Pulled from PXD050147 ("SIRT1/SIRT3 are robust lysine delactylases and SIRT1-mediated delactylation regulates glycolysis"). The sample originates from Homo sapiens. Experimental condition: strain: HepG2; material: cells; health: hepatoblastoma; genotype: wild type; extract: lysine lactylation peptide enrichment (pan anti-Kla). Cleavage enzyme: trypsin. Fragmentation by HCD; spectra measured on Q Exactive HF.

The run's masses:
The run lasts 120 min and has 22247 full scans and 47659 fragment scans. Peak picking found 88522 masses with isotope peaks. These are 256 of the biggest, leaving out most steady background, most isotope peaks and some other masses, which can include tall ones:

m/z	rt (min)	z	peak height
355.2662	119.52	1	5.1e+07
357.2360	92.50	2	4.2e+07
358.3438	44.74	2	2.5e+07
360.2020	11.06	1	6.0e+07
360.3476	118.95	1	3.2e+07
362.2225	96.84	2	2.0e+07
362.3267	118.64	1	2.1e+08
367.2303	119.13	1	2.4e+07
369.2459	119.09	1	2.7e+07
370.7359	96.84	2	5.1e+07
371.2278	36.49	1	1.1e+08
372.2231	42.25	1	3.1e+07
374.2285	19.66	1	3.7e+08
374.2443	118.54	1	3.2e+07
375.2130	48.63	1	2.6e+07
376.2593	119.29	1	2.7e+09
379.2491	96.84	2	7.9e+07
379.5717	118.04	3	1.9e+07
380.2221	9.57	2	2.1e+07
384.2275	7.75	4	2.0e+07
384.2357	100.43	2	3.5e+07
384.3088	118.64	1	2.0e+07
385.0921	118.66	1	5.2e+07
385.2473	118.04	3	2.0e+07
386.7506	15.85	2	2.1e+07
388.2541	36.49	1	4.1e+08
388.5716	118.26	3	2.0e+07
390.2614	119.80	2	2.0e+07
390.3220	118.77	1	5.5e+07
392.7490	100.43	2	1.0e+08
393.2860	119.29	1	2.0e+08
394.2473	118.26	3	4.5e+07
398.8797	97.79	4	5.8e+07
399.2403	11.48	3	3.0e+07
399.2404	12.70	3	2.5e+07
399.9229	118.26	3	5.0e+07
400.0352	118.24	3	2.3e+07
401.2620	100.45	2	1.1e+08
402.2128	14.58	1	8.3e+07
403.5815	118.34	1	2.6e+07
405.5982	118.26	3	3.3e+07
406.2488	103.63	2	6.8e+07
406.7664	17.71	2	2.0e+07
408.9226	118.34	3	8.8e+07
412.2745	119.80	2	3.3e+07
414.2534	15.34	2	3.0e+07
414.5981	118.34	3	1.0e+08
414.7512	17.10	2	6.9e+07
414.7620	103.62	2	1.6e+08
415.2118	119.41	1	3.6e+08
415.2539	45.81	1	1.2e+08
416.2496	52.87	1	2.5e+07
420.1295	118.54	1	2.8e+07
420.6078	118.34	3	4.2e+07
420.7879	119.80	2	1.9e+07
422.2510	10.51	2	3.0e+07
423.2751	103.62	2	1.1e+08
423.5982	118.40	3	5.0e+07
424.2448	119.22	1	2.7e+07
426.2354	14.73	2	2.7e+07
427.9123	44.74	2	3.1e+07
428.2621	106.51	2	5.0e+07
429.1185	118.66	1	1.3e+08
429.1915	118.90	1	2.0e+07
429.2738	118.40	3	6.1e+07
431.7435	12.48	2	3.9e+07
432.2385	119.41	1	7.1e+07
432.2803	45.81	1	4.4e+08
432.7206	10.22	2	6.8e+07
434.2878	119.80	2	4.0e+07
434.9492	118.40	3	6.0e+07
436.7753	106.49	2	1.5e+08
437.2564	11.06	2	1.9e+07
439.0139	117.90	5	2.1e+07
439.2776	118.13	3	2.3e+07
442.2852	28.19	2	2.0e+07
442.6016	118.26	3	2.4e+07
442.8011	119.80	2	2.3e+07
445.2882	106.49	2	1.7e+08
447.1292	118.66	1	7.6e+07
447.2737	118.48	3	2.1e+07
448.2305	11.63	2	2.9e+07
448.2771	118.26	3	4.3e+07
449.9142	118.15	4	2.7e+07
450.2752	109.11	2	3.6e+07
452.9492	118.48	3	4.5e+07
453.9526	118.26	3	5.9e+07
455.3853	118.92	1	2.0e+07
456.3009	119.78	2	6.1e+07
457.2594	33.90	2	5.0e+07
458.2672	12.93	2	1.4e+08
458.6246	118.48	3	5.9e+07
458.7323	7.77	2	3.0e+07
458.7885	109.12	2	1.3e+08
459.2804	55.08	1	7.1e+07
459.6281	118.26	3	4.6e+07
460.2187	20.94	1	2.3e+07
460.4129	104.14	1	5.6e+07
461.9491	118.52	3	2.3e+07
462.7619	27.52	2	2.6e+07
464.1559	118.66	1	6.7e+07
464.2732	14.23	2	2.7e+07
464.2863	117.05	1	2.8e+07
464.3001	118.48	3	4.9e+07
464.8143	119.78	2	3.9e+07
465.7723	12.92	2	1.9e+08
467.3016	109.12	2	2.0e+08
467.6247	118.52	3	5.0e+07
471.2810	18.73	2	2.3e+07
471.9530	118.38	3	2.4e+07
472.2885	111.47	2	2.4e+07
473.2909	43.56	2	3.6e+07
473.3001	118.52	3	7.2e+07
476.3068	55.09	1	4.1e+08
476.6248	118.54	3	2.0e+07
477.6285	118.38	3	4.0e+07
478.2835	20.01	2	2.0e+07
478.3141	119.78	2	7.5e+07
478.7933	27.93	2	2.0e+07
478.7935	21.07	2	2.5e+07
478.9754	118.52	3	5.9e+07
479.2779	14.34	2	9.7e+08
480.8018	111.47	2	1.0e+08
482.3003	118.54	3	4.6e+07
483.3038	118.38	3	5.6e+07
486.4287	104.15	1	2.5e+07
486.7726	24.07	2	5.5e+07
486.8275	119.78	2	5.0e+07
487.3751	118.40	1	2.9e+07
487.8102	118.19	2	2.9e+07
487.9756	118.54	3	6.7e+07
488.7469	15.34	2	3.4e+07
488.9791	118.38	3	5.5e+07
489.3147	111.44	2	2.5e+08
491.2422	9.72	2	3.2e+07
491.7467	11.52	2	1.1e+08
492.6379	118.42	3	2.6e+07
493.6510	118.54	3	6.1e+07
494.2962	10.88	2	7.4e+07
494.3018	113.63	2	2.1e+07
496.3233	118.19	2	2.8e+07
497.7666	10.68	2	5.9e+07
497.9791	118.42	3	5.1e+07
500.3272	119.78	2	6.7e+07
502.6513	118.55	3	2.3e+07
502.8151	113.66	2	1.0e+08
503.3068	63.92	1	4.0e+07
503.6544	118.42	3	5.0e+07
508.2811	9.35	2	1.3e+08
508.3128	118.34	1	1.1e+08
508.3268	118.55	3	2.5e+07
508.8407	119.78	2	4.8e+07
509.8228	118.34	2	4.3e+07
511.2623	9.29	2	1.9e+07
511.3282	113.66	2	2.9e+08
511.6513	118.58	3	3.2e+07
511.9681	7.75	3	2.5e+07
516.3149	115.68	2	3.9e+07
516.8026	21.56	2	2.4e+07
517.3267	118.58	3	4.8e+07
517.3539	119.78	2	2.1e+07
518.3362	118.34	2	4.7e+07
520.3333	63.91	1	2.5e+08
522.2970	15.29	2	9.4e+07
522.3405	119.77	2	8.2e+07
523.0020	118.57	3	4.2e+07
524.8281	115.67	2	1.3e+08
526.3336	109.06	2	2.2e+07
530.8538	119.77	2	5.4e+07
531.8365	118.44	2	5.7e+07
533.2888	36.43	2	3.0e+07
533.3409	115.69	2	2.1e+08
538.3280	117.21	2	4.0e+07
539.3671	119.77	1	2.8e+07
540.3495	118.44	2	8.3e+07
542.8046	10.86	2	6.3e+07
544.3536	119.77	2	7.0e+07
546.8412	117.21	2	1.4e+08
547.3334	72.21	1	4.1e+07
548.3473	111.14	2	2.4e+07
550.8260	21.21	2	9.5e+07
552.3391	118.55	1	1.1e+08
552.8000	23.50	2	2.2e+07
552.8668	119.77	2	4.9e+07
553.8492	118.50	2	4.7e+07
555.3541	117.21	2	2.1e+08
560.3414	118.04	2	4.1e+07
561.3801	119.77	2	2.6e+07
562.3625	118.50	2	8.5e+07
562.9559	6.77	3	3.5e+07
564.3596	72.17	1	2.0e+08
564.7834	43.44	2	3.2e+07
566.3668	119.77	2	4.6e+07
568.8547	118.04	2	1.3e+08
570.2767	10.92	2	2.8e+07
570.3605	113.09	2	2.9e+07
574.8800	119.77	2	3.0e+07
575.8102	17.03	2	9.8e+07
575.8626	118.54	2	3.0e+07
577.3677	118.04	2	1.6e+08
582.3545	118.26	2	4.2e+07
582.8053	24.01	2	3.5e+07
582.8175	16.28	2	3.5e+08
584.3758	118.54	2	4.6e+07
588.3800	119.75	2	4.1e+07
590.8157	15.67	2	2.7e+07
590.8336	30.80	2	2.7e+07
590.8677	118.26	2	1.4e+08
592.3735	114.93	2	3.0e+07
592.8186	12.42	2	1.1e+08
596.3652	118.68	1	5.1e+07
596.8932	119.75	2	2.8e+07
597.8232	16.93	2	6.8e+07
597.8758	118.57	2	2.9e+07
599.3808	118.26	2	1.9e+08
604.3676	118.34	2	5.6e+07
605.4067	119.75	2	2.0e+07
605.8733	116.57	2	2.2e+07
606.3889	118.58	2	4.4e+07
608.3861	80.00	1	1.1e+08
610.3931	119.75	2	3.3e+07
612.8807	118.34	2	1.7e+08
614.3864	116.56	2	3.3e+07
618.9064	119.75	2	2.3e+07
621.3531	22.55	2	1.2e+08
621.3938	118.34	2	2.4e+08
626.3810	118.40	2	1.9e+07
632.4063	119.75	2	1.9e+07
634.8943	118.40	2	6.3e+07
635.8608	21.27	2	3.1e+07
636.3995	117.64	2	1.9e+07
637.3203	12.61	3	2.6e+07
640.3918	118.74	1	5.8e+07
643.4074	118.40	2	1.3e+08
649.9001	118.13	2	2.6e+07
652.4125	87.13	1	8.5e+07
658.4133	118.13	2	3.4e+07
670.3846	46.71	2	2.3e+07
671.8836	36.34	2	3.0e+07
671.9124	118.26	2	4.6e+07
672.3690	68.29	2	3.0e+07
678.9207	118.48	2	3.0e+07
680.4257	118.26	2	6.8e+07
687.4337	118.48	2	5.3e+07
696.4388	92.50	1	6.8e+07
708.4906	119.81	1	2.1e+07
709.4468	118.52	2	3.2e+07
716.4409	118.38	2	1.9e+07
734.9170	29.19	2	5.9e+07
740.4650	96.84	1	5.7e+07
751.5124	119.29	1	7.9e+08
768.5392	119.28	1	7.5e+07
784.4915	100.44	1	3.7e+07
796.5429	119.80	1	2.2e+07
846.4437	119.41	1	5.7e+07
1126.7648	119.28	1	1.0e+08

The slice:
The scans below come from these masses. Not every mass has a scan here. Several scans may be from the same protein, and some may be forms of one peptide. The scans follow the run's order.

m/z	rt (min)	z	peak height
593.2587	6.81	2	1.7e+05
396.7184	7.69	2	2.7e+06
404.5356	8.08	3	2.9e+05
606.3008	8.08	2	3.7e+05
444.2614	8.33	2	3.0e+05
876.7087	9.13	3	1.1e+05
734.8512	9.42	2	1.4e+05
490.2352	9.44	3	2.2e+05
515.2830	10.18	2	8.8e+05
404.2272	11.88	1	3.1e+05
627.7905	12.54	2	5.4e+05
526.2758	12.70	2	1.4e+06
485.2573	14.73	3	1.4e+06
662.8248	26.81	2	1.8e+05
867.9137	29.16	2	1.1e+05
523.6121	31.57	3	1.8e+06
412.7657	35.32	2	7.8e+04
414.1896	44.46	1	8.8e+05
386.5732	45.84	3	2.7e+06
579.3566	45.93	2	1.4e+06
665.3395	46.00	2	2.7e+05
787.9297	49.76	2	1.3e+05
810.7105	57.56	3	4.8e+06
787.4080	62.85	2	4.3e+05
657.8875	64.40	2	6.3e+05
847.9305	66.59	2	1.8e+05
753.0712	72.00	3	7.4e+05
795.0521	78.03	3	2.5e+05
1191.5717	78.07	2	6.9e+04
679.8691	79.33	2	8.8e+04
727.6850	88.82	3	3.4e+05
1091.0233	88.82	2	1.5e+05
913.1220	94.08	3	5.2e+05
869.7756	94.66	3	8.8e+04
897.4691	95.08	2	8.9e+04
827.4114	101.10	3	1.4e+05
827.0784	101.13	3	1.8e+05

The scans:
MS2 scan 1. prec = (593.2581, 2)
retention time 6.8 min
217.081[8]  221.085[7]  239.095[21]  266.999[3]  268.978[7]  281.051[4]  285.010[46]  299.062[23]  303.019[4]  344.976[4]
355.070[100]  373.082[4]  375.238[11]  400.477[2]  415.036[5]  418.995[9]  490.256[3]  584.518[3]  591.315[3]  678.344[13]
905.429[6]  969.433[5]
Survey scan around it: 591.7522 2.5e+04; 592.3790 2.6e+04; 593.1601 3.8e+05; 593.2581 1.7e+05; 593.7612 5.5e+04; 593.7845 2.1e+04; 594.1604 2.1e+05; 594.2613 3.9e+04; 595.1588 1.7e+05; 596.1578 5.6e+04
Ranked matches:
* SEGSM[Oxidation]STDK[Lactyl]R (confidence 40%)
* anything else (confidence 60%)
Peak annotations: 375.238 [y2] | 490.256 [y3] | 591.315 [y4] | 678.344 [y5] | 969.433 [y8] | 217.081 [b2] | 905.429 [y8-CH4SO]

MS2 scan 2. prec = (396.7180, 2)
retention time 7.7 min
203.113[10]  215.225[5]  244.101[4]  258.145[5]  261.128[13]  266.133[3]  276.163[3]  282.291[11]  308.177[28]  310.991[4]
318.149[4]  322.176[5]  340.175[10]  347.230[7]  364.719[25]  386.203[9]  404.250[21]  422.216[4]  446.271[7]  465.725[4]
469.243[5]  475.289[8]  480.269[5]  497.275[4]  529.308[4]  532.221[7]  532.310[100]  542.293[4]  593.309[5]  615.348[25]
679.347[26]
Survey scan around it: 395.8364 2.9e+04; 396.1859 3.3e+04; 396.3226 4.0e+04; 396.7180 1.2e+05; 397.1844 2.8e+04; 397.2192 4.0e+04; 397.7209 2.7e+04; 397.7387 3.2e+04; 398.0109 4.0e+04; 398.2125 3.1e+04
Ranked matches:
* LM[Oxidation]GAGK[Lactyl]K (confidence 85%)
* LM[Oxidation]GAGKK[Lactyl] (confidence 5%)
These differ only in where the modification sits.
Peak annotations (top candidate): 347.230 [y2] | 404.250 [y3] | 475.289 [y4] | 532.310 [y5] | 679.347 [y6] | 340.175 [y6²⁺] | 261.128 [b2] | 318.149 [b3] | 258.145 [y5-NH3²⁺] | 615.348 [y6-CH4SO] | 308.177 [y6-CH4SO²⁺] | 364.719 [precursor-CH4SO²⁺] | 386.203 [int. GAGK[Lactyl]]

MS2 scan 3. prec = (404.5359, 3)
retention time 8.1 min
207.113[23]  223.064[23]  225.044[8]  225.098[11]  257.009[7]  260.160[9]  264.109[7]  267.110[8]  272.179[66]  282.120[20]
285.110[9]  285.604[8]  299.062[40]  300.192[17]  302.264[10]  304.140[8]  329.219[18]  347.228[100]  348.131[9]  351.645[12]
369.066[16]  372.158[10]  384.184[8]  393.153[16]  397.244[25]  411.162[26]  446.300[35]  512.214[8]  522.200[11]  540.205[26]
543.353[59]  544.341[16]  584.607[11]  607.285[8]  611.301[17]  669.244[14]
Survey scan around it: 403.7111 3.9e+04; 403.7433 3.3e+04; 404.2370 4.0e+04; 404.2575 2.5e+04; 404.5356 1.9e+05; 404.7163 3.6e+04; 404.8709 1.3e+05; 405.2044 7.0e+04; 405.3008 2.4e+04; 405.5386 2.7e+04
Ranked matches:
* GSHEEEPVK[Lactyl]K (confidence 85%)
* GSHEEEPVKK[Lactyl] (confidence 5%)
These differ only in where the modification sits.
Peak annotations (top candidate): 347.228 [y2] | 446.300 [y3] | 543.353 [y4] | 272.179 [y4²⁺] | 282.120 [b3] | 411.162 [b4] | 540.205 [b5] | 669.244 [b6] | 329.219 [y2-H2O] | 264.109 [b3-H2O] | 393.153 [b4-H2O] | 522.200 [b5-H2O] | 512.214 [a5] | 225.098 [int. SH] | 267.110 [int. HE] | 300.192 [int. VK[Lactyl]] | 397.244 [int. PVK[Lactyl]]

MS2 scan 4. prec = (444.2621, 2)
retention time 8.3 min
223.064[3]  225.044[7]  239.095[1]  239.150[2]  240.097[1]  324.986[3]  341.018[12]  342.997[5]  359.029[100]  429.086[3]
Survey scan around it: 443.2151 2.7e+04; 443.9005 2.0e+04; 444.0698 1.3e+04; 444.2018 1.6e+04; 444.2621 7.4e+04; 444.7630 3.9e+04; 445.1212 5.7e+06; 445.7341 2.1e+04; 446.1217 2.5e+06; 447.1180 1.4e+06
Ranked matches:
* VRPK[Lactyl]MGK (confidence 20%)
* VRPKMGK[Lactyl] (confidence 10%)
* anything else (confidence 70%)
These differ only in where the modification sits.
Peak annotations (top candidate): 239.150 [b2-NH3]

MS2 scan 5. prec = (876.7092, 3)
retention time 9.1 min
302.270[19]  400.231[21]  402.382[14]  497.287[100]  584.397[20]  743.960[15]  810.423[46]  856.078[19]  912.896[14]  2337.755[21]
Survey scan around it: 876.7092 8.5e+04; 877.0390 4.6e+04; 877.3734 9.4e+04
Ranked matches:
* EDGNEEDKENQGDETQGQQPPQR (confidence 60%)
* anything else (confidence 40%)
Peak annotations: 400.231 [y3] | 497.287 [y4] | 810.423 [y7]

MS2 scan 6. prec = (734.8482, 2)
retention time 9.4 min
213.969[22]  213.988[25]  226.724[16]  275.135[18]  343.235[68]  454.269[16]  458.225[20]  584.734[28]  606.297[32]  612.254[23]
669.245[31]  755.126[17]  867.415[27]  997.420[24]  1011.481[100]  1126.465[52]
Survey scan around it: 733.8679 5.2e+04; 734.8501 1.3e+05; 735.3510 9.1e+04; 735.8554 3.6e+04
Ranked matches:
* AGEK[Lactyl]GSHEEEPVK (confidence 90%)
Peak annotations: 343.235 [y3] | 867.415 [y7] | 1011.481 [y9] | 606.297 [y10²⁺] | 458.225 [b4] | 997.420 [b9] | 1126.465 [b10] | 612.254 [b11²⁺] | 454.269 [y4-H2O]

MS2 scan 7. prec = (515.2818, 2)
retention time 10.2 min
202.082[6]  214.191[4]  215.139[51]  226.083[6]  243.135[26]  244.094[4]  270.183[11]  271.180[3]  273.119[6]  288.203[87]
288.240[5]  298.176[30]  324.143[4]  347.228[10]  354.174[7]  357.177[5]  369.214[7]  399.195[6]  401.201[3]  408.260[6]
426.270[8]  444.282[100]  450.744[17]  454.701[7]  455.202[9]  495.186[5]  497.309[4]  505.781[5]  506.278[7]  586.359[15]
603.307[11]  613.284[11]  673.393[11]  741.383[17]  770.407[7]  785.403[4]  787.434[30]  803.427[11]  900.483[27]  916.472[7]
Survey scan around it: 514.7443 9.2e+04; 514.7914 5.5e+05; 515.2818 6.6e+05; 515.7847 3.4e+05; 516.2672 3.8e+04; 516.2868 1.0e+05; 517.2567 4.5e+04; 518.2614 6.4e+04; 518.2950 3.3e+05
Ranked matches:
* LENSAAPK[Lactyl]K (confidence 70%)
* anything else (confidence 30%)
Peak annotations: 347.228 [y2] | 444.282 [y3] | 586.359 [y5] | 673.393 [y6] | 787.434 [y7] | 916.472 [y8] | 243.135 [b2] | 357.177 [b3] | 426.270 [y3-H2O] | 497.309 [y4-H2O] | 770.407 [y7-NH3] | 215.139 [a2] | 506.278 [precursor-H2O²⁺] | 202.082 [int. NS] | 226.083 [int. EN-H2O] | 244.094 [int. EN] | 270.183 [int. PK[Lactyl]-CO] | 273.119 [int. NSA] | 298.176 [int. PK[Lactyl]] | 369.214 [int. APK[Lactyl]]

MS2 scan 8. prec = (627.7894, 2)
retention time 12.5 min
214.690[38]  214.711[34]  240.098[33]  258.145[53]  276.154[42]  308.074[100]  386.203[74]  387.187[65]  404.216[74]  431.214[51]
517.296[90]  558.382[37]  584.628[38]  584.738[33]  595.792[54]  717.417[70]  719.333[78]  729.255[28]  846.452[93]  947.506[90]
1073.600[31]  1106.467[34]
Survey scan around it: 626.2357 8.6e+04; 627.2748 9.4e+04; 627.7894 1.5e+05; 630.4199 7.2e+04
Ranked matches:
* M[Oxidation]C[Carbamidomethyl]TEK[Lactyl]IQEK (confidence 90%)
Peak annotations: 276.154 [y2] | 404.216 [y3] | 517.296 [y4] | 717.417 [y5] | 846.452 [y6] | 947.506 [y7] | 308.074 [b2] | 258.145 [y2-H2O] | 386.203 [y3-H2O] | 387.187 [y3-NH3] | 595.792 [precursor-CH4SO²⁺] | 431.214 [int. TEK[Lactyl]]

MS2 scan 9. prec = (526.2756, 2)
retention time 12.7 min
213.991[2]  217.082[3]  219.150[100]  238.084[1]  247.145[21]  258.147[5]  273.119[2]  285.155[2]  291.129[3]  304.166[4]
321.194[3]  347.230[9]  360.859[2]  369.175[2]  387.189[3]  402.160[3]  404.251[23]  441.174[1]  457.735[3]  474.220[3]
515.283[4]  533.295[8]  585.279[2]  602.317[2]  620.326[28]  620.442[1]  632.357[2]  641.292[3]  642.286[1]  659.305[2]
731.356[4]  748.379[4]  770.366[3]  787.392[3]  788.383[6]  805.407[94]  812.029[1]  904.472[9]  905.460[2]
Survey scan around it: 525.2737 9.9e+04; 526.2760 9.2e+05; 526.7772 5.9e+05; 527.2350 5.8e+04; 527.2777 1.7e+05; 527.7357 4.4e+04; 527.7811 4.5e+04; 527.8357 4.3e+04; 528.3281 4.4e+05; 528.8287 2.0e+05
Ranked matches:
* FVGQSEGK[Lactyl]K (confidence 90%)
Peak annotations: 347.230 [y2] | 404.251 [y3] | 533.295 [y4] | 620.326 [y5] | 748.379 [y6] | 805.407 [y7] | 904.472 [y8] | 247.145 [b2] | 304.166 [b3] | 515.283 [y4-H2O] | 258.147 [y4-H2O²⁺] | 602.317 [y5-H2O] | 731.356 [y6-NH3] | 787.392 [y7-H2O] | 788.383 [y7-NH3] | 219.150 [a2] | 217.082 [int. SE] | 273.119 [int. GQS] | 285.155 [int. VGQ] | 369.175 [int. EGK[Lactyl]-H2O] | 387.189 [int. EGK[Lactyl]] | 402.160 [int. GQSE] | 474.220 [int. SEGK[Lactyl]]

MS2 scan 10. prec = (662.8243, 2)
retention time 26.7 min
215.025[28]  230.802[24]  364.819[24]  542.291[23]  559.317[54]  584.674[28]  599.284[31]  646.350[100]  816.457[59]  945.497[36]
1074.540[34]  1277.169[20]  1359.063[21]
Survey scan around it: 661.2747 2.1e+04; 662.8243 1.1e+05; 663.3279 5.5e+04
Ranked matches:
* YSEEGLSPSK[Lactyl]R (confidence 90%)
Peak annotations: 559.317 [y4] | 646.350 [y5] | 816.457 [y7] | 945.497 [y8] | 1074.540 [y9] | 542.291 [y4-NH3]

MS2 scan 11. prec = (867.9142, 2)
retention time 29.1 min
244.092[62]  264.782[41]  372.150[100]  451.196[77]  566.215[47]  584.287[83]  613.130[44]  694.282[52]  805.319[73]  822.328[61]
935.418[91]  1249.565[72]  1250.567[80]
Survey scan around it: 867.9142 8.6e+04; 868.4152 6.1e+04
Ranked matches:
* GGEQINK[Lactyl]IQQDSGC[Carbamidomethyl]K isolated at M+1 (confidence 90%)
Peak annotations: 451.196 [y4] | 566.215 [y5] | 694.282 [y6] | 822.328 [y7] | 935.418 [y8] | 1249.565 [y10] | 244.092 [b3] | 372.150 [b4] | 805.319 [y7-NH3] | 1250.567 [y10 isotope]

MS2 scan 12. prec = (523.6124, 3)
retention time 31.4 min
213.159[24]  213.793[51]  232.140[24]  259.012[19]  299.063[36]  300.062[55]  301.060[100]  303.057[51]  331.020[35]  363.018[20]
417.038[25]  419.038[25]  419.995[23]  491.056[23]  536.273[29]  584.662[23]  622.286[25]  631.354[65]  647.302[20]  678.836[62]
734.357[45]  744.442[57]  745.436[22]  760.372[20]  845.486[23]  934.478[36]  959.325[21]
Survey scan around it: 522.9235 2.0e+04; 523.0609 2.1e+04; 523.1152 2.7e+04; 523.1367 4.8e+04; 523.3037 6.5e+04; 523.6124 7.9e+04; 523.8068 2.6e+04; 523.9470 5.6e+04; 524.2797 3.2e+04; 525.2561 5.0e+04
Ranked matches:
* LVIGDHK[Lactyl]STSHFR (confidence 40%)
* anything else (confidence 60%)
Peak annotations: 734.357 [y6] | 934.478 [y7] | 536.273 [y8²⁺] | 622.286 [y10²⁺] | 678.836 [y11²⁺] | 213.159 [b2]

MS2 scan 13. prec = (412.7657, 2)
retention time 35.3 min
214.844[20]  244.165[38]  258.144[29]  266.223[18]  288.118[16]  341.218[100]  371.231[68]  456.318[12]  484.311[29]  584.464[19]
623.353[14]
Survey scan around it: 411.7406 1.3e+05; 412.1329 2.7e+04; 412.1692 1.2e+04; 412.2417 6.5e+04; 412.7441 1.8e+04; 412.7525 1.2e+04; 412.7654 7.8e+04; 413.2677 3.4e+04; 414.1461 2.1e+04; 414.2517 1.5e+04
Ranked matches:
* K[Lactyl]GILPPK (confidence 90%)
Peak annotations: 244.165 [y2] | 341.218 [y3] | 258.144 [b2] | 371.231 [b3] | 484.311 [b4] | 456.318 [a4]

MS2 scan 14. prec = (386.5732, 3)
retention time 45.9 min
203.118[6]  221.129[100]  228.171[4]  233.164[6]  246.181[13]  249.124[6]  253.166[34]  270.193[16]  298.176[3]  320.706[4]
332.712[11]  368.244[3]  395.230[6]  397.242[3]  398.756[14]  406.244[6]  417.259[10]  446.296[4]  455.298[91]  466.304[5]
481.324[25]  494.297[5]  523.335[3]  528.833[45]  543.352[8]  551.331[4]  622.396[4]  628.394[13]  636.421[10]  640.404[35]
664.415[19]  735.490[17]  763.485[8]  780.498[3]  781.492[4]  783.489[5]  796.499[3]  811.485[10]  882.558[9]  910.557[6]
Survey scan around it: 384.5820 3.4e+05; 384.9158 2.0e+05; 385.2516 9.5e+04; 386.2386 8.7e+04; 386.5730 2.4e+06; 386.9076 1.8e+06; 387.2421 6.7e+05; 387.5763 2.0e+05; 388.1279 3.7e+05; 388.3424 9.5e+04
Ranked matches:
* TFLRPPK[Lactyl]VK (confidence 90%)
Peak annotations: 246.181 [y2] | 446.296 [y3] | 543.352 [y4] | 640.404 [y5] | 320.706 [y5²⁺] | 796.499 [y6] | 398.756 [y6²⁺] | 455.298 [y7²⁺] | 528.833 [y8²⁺] | 249.124 [b2] | 228.171 [y2-H2O] | 221.129 [a2] | 270.193 [int. LR] | 298.176 [int. PK[Lactyl]] | 395.230 [int. PPK[Lactyl]] | 397.242 [int. PK[Lactyl]V] | 417.259 [int. FLR] | 494.297 [int. PPK[Lactyl]V] | 551.331 [int. RPPK[Lactyl]]

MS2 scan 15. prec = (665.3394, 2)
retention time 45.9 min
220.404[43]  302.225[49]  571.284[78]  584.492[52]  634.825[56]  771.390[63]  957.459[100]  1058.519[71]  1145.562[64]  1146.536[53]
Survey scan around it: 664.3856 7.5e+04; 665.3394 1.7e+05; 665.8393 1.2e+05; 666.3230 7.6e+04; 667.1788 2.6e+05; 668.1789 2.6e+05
Ranked matches:
* ALSTGEK[Lactyl]GFGYK (confidence 40%)
* anything else (confidence 60%)
Peak annotations: 571.284 [y5] | 771.390 [y6] | 957.459 [y8] | 1058.519 [y9] | 1145.562 [y10]

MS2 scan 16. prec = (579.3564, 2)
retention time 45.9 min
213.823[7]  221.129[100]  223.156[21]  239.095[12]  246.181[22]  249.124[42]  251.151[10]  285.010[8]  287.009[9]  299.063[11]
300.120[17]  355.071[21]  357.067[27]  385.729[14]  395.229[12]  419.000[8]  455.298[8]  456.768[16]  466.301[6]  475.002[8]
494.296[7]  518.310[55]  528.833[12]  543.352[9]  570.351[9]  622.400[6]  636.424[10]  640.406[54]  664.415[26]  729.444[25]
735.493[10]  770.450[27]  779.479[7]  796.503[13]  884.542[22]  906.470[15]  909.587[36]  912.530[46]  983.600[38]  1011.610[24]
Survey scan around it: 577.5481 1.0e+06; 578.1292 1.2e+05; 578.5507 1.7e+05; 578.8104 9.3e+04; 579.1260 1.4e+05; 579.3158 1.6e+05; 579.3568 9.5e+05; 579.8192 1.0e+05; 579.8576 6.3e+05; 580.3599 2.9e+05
The same neutral mass as scan 14, at another charge and at about the same time. Recurring here: that scan's b2, y2, y4, y5, y6, y7²⁺ and y8²⁺.
Ranked matches:
* TFLRPPK[Lactyl]VK (confidence 90%)
Peak annotations: 246.181 [y2] | 543.352 [y4] | 640.406 [y5] | 796.503 [y6] | 909.587 [y7] | 455.298 [y7²⁺] | 528.833 [y8²⁺] | 249.124 [b2] | 518.310 [b4] | 912.530 [b7] | 456.768 [b7²⁺] | 1011.610 [b8] | 779.479 [y6-NH3] | 221.129 [a2] | 884.542 [a7] | 983.600 [a8] | 570.351 [precursor-H2O²⁺] | 395.229 [int. PPK[Lactyl]] | 494.296 [int. PPK[Lactyl]V]

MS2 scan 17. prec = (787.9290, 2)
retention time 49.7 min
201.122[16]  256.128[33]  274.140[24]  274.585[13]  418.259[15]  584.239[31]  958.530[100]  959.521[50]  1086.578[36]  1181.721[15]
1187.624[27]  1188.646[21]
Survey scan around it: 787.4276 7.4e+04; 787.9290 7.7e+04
Ranked matches:
* SVSLTGAPESVQK[Lactyl]AK isolated at M+1 (confidence 40%)
* anything else (confidence 60%)
Peak annotations: 418.259 [y3] | 958.530 [y8] | 1086.578 [y10] | 1187.624 [y11] | 274.140 [b3] | 201.122 [y2-NH3] | 256.128 [b3-H2O]

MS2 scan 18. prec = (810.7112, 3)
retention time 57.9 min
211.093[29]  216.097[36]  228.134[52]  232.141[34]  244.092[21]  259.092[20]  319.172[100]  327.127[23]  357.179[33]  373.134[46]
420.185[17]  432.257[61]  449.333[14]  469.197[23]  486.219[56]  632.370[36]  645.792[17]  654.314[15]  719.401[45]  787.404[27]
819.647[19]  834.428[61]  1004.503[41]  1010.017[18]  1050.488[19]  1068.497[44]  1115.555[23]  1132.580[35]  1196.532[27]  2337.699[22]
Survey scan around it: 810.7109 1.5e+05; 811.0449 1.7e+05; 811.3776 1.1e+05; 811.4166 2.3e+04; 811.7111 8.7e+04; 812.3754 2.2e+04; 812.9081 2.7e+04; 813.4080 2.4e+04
Ranked matches:
* INEELESQYQQSM[Oxidation]DSK[Lactyl]LSGR (confidence 90%)
Peak annotations: 232.141 [y2] | 319.172 [y3] | 432.257 [y4] | 632.370 [y5] | 719.401 [y6] | 834.428 [y7] | 1068.497 [y9] | 228.134 [b2] | 357.179 [b3] | 486.219 [b4] | 1004.503 [y9-CH4SO] | 1050.488 [y9-H2O] | 469.197 [b4-NH3] | 216.097 [int. SQ] | 244.092 [int. NE] | 259.092 [int. EE] | 373.134 [int. NEE] | 420.185 [int. QYQ]

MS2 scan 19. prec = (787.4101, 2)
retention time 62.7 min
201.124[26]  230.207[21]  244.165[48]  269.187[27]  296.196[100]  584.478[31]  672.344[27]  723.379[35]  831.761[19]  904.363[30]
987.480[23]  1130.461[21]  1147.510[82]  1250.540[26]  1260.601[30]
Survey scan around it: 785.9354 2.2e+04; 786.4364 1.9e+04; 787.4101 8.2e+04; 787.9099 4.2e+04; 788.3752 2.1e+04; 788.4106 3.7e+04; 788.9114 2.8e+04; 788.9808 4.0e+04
Ranked matches:
* VTILC[Carbamidomethyl]DK[Lactyl]FSGHPK (confidence 75%)
* anything else (confidence 25%)
Peak annotations: 244.165 [y2] | 672.344 [y6] | 987.480 [y8] | 1147.510 [y9] | 1260.601 [y10] | 201.124 [b2] | 296.196 [b3-H2O]

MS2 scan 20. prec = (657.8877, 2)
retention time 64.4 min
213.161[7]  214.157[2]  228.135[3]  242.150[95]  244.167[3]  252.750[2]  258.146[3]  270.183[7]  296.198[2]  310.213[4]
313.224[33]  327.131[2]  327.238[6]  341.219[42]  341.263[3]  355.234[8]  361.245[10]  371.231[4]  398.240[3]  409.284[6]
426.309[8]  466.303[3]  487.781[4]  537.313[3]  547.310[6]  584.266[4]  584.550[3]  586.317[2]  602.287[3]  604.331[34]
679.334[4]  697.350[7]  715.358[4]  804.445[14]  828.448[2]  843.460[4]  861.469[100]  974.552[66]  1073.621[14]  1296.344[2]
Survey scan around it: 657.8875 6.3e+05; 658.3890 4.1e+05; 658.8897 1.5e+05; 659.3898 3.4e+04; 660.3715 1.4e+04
Ranked matches:
* AGLVIGK[Lactyl]GGETIK (confidence 90%)
Peak annotations: 361.245 [y3] | 547.310 [y5] | 604.331 [y6] | 804.445 [y7] | 861.469 [y8] | 974.552 [y9] | 487.781 [y9²⁺] | 1073.621 [y10] | 537.313 [y10²⁺] | 242.150 [b3] | 341.219 [b4] | 586.317 [y6-H2O] | 843.460 [y8-H2O] | 214.157 [a3] | 313.224 [a4] | 213.161 [int. LV] | 258.146 [int. GK[Lactyl]] | 270.183 [int. GLV] | 371.231 [int. IGK[Lactyl]]

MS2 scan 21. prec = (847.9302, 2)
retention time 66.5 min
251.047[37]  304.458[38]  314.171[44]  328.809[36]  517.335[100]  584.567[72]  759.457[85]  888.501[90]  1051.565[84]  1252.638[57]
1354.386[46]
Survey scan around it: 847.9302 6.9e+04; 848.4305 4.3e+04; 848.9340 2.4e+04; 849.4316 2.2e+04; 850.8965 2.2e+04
Ranked matches:
* ALEESNYELEGK[Lactyl]IK (confidence 35%)
* anything else (confidence 65%)
Peak annotations: 517.335 [y4] | 759.457 [y6] | 888.501 [y7] | 1051.565 [y8] | 1252.638 [y10] | 314.171 [b3]

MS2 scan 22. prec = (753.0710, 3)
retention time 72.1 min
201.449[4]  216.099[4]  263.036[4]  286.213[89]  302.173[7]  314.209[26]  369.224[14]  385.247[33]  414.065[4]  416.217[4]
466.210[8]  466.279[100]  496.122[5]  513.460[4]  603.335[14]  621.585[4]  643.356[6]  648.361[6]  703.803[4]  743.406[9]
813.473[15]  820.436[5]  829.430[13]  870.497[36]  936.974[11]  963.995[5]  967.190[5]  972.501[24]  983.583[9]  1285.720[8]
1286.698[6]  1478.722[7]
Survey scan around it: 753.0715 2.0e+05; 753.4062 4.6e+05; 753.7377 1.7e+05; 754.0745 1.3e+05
Ranked matches:
* K[Lactyl]LASQGDSISSQLGPIHPPPR (confidence 90%)
Peak annotations: 369.224 [y3] | 466.279 [y4] | 603.335 [y5] | 302.173 [y5²⁺] | 813.473 [y7] | 870.497 [y8] | 983.583 [y9] | 1285.720 [y12] | 643.356 [y12²⁺] | 743.406 [y14²⁺] | 829.430 [y16²⁺] | 936.974 [y18²⁺] | 314.209 [b2] | 385.247 [b3] | 972.501 [b9] | 820.436 [y16-H2O²⁺] | 963.995 [y19-NH3²⁺] | 286.213 [a2] | 216.099 [int. SQ] | 416.217 [int. ISSQ]

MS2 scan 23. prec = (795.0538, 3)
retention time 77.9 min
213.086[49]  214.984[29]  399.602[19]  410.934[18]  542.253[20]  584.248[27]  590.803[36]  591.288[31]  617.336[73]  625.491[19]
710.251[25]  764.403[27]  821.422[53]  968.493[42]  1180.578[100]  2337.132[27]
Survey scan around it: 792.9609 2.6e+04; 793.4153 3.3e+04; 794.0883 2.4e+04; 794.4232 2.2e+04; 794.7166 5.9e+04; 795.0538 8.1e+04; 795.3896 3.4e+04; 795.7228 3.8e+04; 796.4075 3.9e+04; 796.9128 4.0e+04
Ranked matches:
* IGGDAATTVNNSTPDFGFGGQK[Lactyl]R isolated at M+1 (confidence 40%)
* anything else (confidence 60%)
Peak annotations: 617.336 [y5] | 764.403 [y6] | 821.422 [y7] | 968.493 [y8] | 1180.578 [y10] | 213.086 [int. PD]

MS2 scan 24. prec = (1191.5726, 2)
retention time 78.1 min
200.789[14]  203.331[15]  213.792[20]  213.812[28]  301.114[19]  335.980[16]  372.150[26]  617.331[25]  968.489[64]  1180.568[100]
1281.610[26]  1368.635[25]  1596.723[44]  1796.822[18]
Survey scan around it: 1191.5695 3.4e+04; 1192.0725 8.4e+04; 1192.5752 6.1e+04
Ranked matches:
* IGGDAATTVNNSTPDFGFGGQK[Lactyl]R (confidence 40%)
* anything else (confidence 60%)
Peak annotations: 617.331 [y5] | 968.489 [y8] | 1180.568 [y10] | 1281.610 [y11] | 1368.635 [y12] | 1596.723 [y14] | 1796.822 [y16] | 301.114 [int. GGDA]

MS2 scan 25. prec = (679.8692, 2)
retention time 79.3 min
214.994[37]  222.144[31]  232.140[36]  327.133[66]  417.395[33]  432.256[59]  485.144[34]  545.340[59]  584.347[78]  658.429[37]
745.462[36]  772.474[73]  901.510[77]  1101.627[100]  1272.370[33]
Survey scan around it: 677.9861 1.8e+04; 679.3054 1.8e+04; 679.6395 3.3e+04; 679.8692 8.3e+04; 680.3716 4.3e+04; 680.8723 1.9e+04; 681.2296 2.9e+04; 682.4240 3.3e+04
Ranked matches:
* EQSLENLIK[Lactyl]GR (confidence 90%)
Peak annotations: 232.140 [y2] | 432.256 [y3] | 545.340 [y4] | 658.429 [y5] | 772.474 [y6] | 901.510 [y7] | 1101.627 [y9] | 327.133 [b3-H2O]

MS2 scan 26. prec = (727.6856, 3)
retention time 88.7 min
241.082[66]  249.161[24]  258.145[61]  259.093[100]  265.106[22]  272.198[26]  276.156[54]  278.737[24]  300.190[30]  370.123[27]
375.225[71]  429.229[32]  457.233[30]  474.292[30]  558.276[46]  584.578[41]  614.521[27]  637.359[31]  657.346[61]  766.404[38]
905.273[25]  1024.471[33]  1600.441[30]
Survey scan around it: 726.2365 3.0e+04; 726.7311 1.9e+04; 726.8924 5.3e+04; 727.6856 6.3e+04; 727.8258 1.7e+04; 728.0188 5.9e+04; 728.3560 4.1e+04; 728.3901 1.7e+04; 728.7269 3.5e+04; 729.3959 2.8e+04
Ranked matches:
* K[Lactyl]VEEVLEEEEEEYVVEK (confidence 90%)
Peak annotations: 276.156 [y2] | 375.225 [y3] | 474.292 [y4] | 637.359 [y5] | 766.404 [y6] | 1024.471 [y8] | 300.190 [b2] | 429.229 [b3] | 558.276 [b4] | 657.346 [b5] | 258.145 [y2-H2O] | 272.198 [a2] | 241.082 [int. EE-H2O] | 259.093 [int. EE]

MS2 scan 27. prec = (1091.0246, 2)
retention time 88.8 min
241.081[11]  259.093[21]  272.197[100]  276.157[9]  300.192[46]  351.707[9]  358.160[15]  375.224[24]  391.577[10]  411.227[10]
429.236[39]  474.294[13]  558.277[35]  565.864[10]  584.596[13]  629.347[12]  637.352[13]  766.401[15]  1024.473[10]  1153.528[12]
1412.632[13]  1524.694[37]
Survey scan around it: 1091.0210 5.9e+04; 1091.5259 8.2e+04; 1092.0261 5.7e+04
The same neutral mass as scan 26, at another charge and at about the same time. The peaks in common include scan 26's b3, b4, y2, y3, y4, y5, y6 and y8.
Ranked matches:
* K[Lactyl]VEEVLEEEEEEYVVEK (confidence 90%)
Peak annotations: 276.157 [y2] | 375.224 [y3] | 474.294 [y4] | 637.352 [y5] | 766.401 [y6] | 1024.473 [y8] | 1153.528 [y9] | 1524.694 [y12] | 300.192 [b2] | 429.236 [b3] | 558.277 [b4] | 411.227 [b3-H2O] | 272.197 [a2] | 241.081 [int. EE-H2O] | 259.093 [int. EE] | 358.160 [int. VEE]

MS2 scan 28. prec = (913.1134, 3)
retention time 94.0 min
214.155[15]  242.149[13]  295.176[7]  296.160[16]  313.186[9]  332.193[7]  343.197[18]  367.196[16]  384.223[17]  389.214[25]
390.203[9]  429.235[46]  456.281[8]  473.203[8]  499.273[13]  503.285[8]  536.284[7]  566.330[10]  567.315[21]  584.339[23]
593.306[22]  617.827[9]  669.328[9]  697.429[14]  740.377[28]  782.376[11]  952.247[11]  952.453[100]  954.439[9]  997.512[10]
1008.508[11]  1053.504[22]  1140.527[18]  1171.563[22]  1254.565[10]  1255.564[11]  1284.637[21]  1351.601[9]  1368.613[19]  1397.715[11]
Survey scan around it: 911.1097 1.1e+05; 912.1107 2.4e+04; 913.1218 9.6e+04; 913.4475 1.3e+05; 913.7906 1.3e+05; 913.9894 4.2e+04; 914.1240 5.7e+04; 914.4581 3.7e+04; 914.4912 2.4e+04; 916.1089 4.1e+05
Ranked matches:
* QIAAK[Lactyl]IGGDAATTVNNSTPDFGFGGQK (confidence 90%)
Peak annotations: 332.193 [y3] | 389.214 [y4] | 536.284 [y5] | 593.306 [y6] | 740.377 [y7] | 952.453 [y9] | 1053.504 [y10] | 1140.527 [y11] | 1254.565 [y12] | 1368.613 [y13] | 242.149 [b2] | 313.186 [b3] | 384.223 [b4] | 584.339 [b5] | 697.429 [b6] | 499.273 [b10²⁺] | 1351.601 [y13-NH3] | 295.176 [b3-H2O] | 296.160 [b3-NH3] | 367.196 [b4-NH3] | 566.330 [b5-H2O] | 567.315 [b5-NH3] | 214.155 [a2] | 343.197 [int. AAK[Lactyl]] | 456.281 [int. IAAK[Lactyl]] | 1255.564 [y12 isotope]

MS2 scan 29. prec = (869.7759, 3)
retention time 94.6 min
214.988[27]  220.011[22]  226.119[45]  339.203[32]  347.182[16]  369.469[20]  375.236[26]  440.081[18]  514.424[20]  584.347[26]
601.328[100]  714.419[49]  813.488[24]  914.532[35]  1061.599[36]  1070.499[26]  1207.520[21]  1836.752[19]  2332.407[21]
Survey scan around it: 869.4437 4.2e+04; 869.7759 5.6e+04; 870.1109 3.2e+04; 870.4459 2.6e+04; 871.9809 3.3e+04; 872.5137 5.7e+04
Ranked matches:
* KIEEAM[Oxidation]DGSETPQLFTVLPEK[Lactyl]R isolated at M+1 (confidence 40%)
* anything else (confidence 60%)
Peak annotations: 375.236 [y2] | 601.328 [y4] | 714.419 [y5] | 813.488 [y6] | 914.532 [y7] | 1061.599 [y8] | 1207.520 [b11] | 226.119 [int. PQ] | 339.203 [int. PQL]

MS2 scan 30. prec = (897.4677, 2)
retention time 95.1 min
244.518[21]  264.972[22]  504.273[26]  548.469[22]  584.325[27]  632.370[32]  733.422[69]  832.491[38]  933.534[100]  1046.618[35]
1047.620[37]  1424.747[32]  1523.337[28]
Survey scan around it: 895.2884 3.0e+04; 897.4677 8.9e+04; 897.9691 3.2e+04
Ranked matches:
* ALADDDFLTVTGK[Lactyl]TVR (confidence 40%)
* anything else (confidence 60%)
Peak annotations: 632.370 [y5] | 733.422 [y6] | 832.491 [y7] | 933.534 [y8] | 1046.618 [y9] | 1047.620 [y9 isotope]

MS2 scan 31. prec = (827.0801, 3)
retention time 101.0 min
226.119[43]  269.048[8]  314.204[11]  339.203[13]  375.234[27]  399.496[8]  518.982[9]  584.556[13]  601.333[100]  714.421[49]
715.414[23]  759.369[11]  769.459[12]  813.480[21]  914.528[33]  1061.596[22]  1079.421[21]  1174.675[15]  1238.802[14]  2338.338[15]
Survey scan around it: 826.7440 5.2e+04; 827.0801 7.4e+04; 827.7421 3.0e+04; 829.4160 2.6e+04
Ranked matches:
* IEEAM[Oxidation]DGSETPQLFTVLPEK[Lactyl]R isolated at M+1 (confidence 40%)
* anything else (confidence 60%)
Peak annotations: 375.234 [y2] | 601.333 [y4] | 714.421 [y5] | 813.480 [y6] | 914.528 [y7] | 1061.596 [y8] | 1174.675 [y9] | 1079.421 [b10] | 226.119 [int. PQ] | 314.204 [int. TVL] | 339.203 [int. PQL]

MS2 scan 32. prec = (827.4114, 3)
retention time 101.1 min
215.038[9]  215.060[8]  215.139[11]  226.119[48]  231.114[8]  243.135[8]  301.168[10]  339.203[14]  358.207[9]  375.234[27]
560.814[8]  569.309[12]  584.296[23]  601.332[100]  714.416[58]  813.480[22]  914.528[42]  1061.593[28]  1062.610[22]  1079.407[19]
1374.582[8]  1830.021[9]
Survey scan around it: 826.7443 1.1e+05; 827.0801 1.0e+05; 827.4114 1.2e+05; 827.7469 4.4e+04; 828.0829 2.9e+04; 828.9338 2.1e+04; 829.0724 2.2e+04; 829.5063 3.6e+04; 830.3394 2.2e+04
Ranked matches:
* IEEAM[Oxidation]DGSETPQLFTVLPEK[Lactyl]R isolated at M+2 (confidence 40%)
* anything else (confidence 60%)
Peak annotations: 375.234 [y2] | 601.332 [y4] | 301.168 [y4²⁺] | 714.416 [y5] | 813.480 [y6] | 914.528 [y7] | 1061.593 [y8] | 243.135 [b2] | 1079.407 [b10] | 358.207 [y2-NH3] | 584.296 [y4-NH3] | 215.139 [a2] | 226.119 [int. PQ] | 339.203 [int. PQL]

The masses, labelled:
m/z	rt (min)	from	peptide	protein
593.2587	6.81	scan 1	SEGSM[Oxidation]STDK[Lactyl]R (only a guess)	SLTM, if the peptide is right
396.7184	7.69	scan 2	LM[Oxidation]GAGK[Lactyl]K (site uncertain)	SMAP
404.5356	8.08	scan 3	GSHEEEPVK[Lactyl]K (site uncertain)	HMG20B
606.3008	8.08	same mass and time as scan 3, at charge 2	GSHEEEPVK[Lactyl]K (site uncertain)	HMG20B
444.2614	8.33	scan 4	VRPK[Lactyl]MGK (only a guess)	SF3B2, if the peptide is right
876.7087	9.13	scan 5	EDGNEEDKENQGDETQGQQPPQR (uncertain)	YBX1, if the peptide is right
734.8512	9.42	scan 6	AGEK[Lactyl]GSHEEEPVK	HMG20B
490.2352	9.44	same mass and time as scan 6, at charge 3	AGEK[Lactyl]GSHEEEPVK	HMG20B
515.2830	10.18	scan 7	LENSAAPK[Lactyl]K (uncertain)	SF3B2, if the peptide is right
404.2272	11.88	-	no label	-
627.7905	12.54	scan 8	M[Oxidation]C[Carbamidomethyl]TEK[Lactyl]IQEK	HMG20B
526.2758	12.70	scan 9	FVGQSEGK[Lactyl]K	SLTM
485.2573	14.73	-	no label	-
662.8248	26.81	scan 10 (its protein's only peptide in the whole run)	YSEEGLSPSK[Lactyl]R	BAZ2A (rests on one peptide)
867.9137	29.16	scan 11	GGEQINK[Lactyl]IQQDSGC[Carbamidomethyl]K isolated at M+1	KHSRP
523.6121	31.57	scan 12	LVIGDHK[Lactyl]STSHFR (only a guess)	SMAP, if the peptide is right
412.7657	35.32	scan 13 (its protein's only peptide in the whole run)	K[Lactyl]GILPPK	PDCL3 (rests on one peptide)
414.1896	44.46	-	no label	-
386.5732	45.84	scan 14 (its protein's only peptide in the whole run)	TFLRPPK[Lactyl]VK	DNAJC8 (rests on one peptide)
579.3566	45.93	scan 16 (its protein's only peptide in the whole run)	TFLRPPK[Lactyl]VK	DNAJC8 (rests on one peptide)
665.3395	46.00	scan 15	ALSTGEK[Lactyl]GFGYK (only a guess)	PPIA, if the peptide is right
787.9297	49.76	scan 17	SVSLTGAPESVQK[Lactyl]AK isolated at M+1 (only a guess)	KHSRP, if the peptide is right
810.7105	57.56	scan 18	INEELESQYQQSM[Oxidation]DSK[Lactyl]LSGR	SMAP
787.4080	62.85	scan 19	VTILC[Carbamidomethyl]DK[Lactyl]FSGHPK (uncertain)	PABPN1 (or a close relative), if the peptide is right
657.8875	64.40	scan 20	AGLVIGK[Lactyl]GGETIK	KHSRP (or a close relative)
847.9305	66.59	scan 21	ALEESNYELEGK[Lactyl]IK (only a guess)	KRT10 (or a close relative), a contaminant, if the peptide is right
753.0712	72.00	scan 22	K[Lactyl]LASQGDSISSQLGPIHPPPR	KHSRP
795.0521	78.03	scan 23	IGGDAATTVNNSTPDFGFGGQK[Lactyl]R isolated at M+1 (only a guess)	KHSRP, if the peptide is right
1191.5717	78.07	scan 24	IGGDAATTVNNSTPDFGFGGQK[Lactyl]R (only a guess)	KHSRP, if the peptide is right
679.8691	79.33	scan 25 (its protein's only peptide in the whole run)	EQSLENLIK[Lactyl]GR	DPH5 (rests on one peptide)
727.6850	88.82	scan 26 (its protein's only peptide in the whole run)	K[Lactyl]VEEVLEEEEEEYVVEK	CBX1 (rests on one peptide)
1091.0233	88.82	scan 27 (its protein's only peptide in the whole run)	K[Lactyl]VEEVLEEEEEEYVVEK	CBX1 (rests on one peptide)
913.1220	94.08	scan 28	QIAAK[Lactyl]IGGDAATTVNNSTPDFGFGGQK	KHSRP
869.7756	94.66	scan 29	KIEEAM[Oxidation]DGSETPQLFTVLPEK[Lactyl]R isolated at M+1 (only a guess)	SF3B2, if the peptide is right
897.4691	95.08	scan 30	ALADDDFLTVTGK[Lactyl]TVR (only a guess)	MCM4, if the peptide is right
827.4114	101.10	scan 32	IEEAM[Oxidation]DGSETPQLFTVLPEK[Lactyl]R isolated at M+2 (only a guess)	SF3B2, if the peptide is right
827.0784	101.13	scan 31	IEEAM[Oxidation]DGSETPQLFTVLPEK[Lactyl]R isolated at M+1 (only a guess)	SF3B2, if the peptide is right

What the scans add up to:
- Scans 2 and 18: 2 peptides of Small acidic protein (SMAP, O00193). These scans cover residues 44-50 and 76-95 of its 183 residues. Scan 12 may belong here too.
- Scans 3, 6 and 8: 3 peptides of SWI/SNF-related matrix-associated actin-dependent regulator of chromatin subfamily E member 1-related (HMG20B, Q9P0W2). These scans cover residues 40-53 and 145-153 of its 317 residues.
- Scans 11, 20, 22 and 28: 4 peptides of Far upstream element-binding protein 2 (KHSRP, Q92945). These scans cover residues 83-109, 122-142, 163-177 and 245-257 of its 711 residues. 1 of the peptides could also come from a close relative. Scans 17, 23 and 24 may belong here too.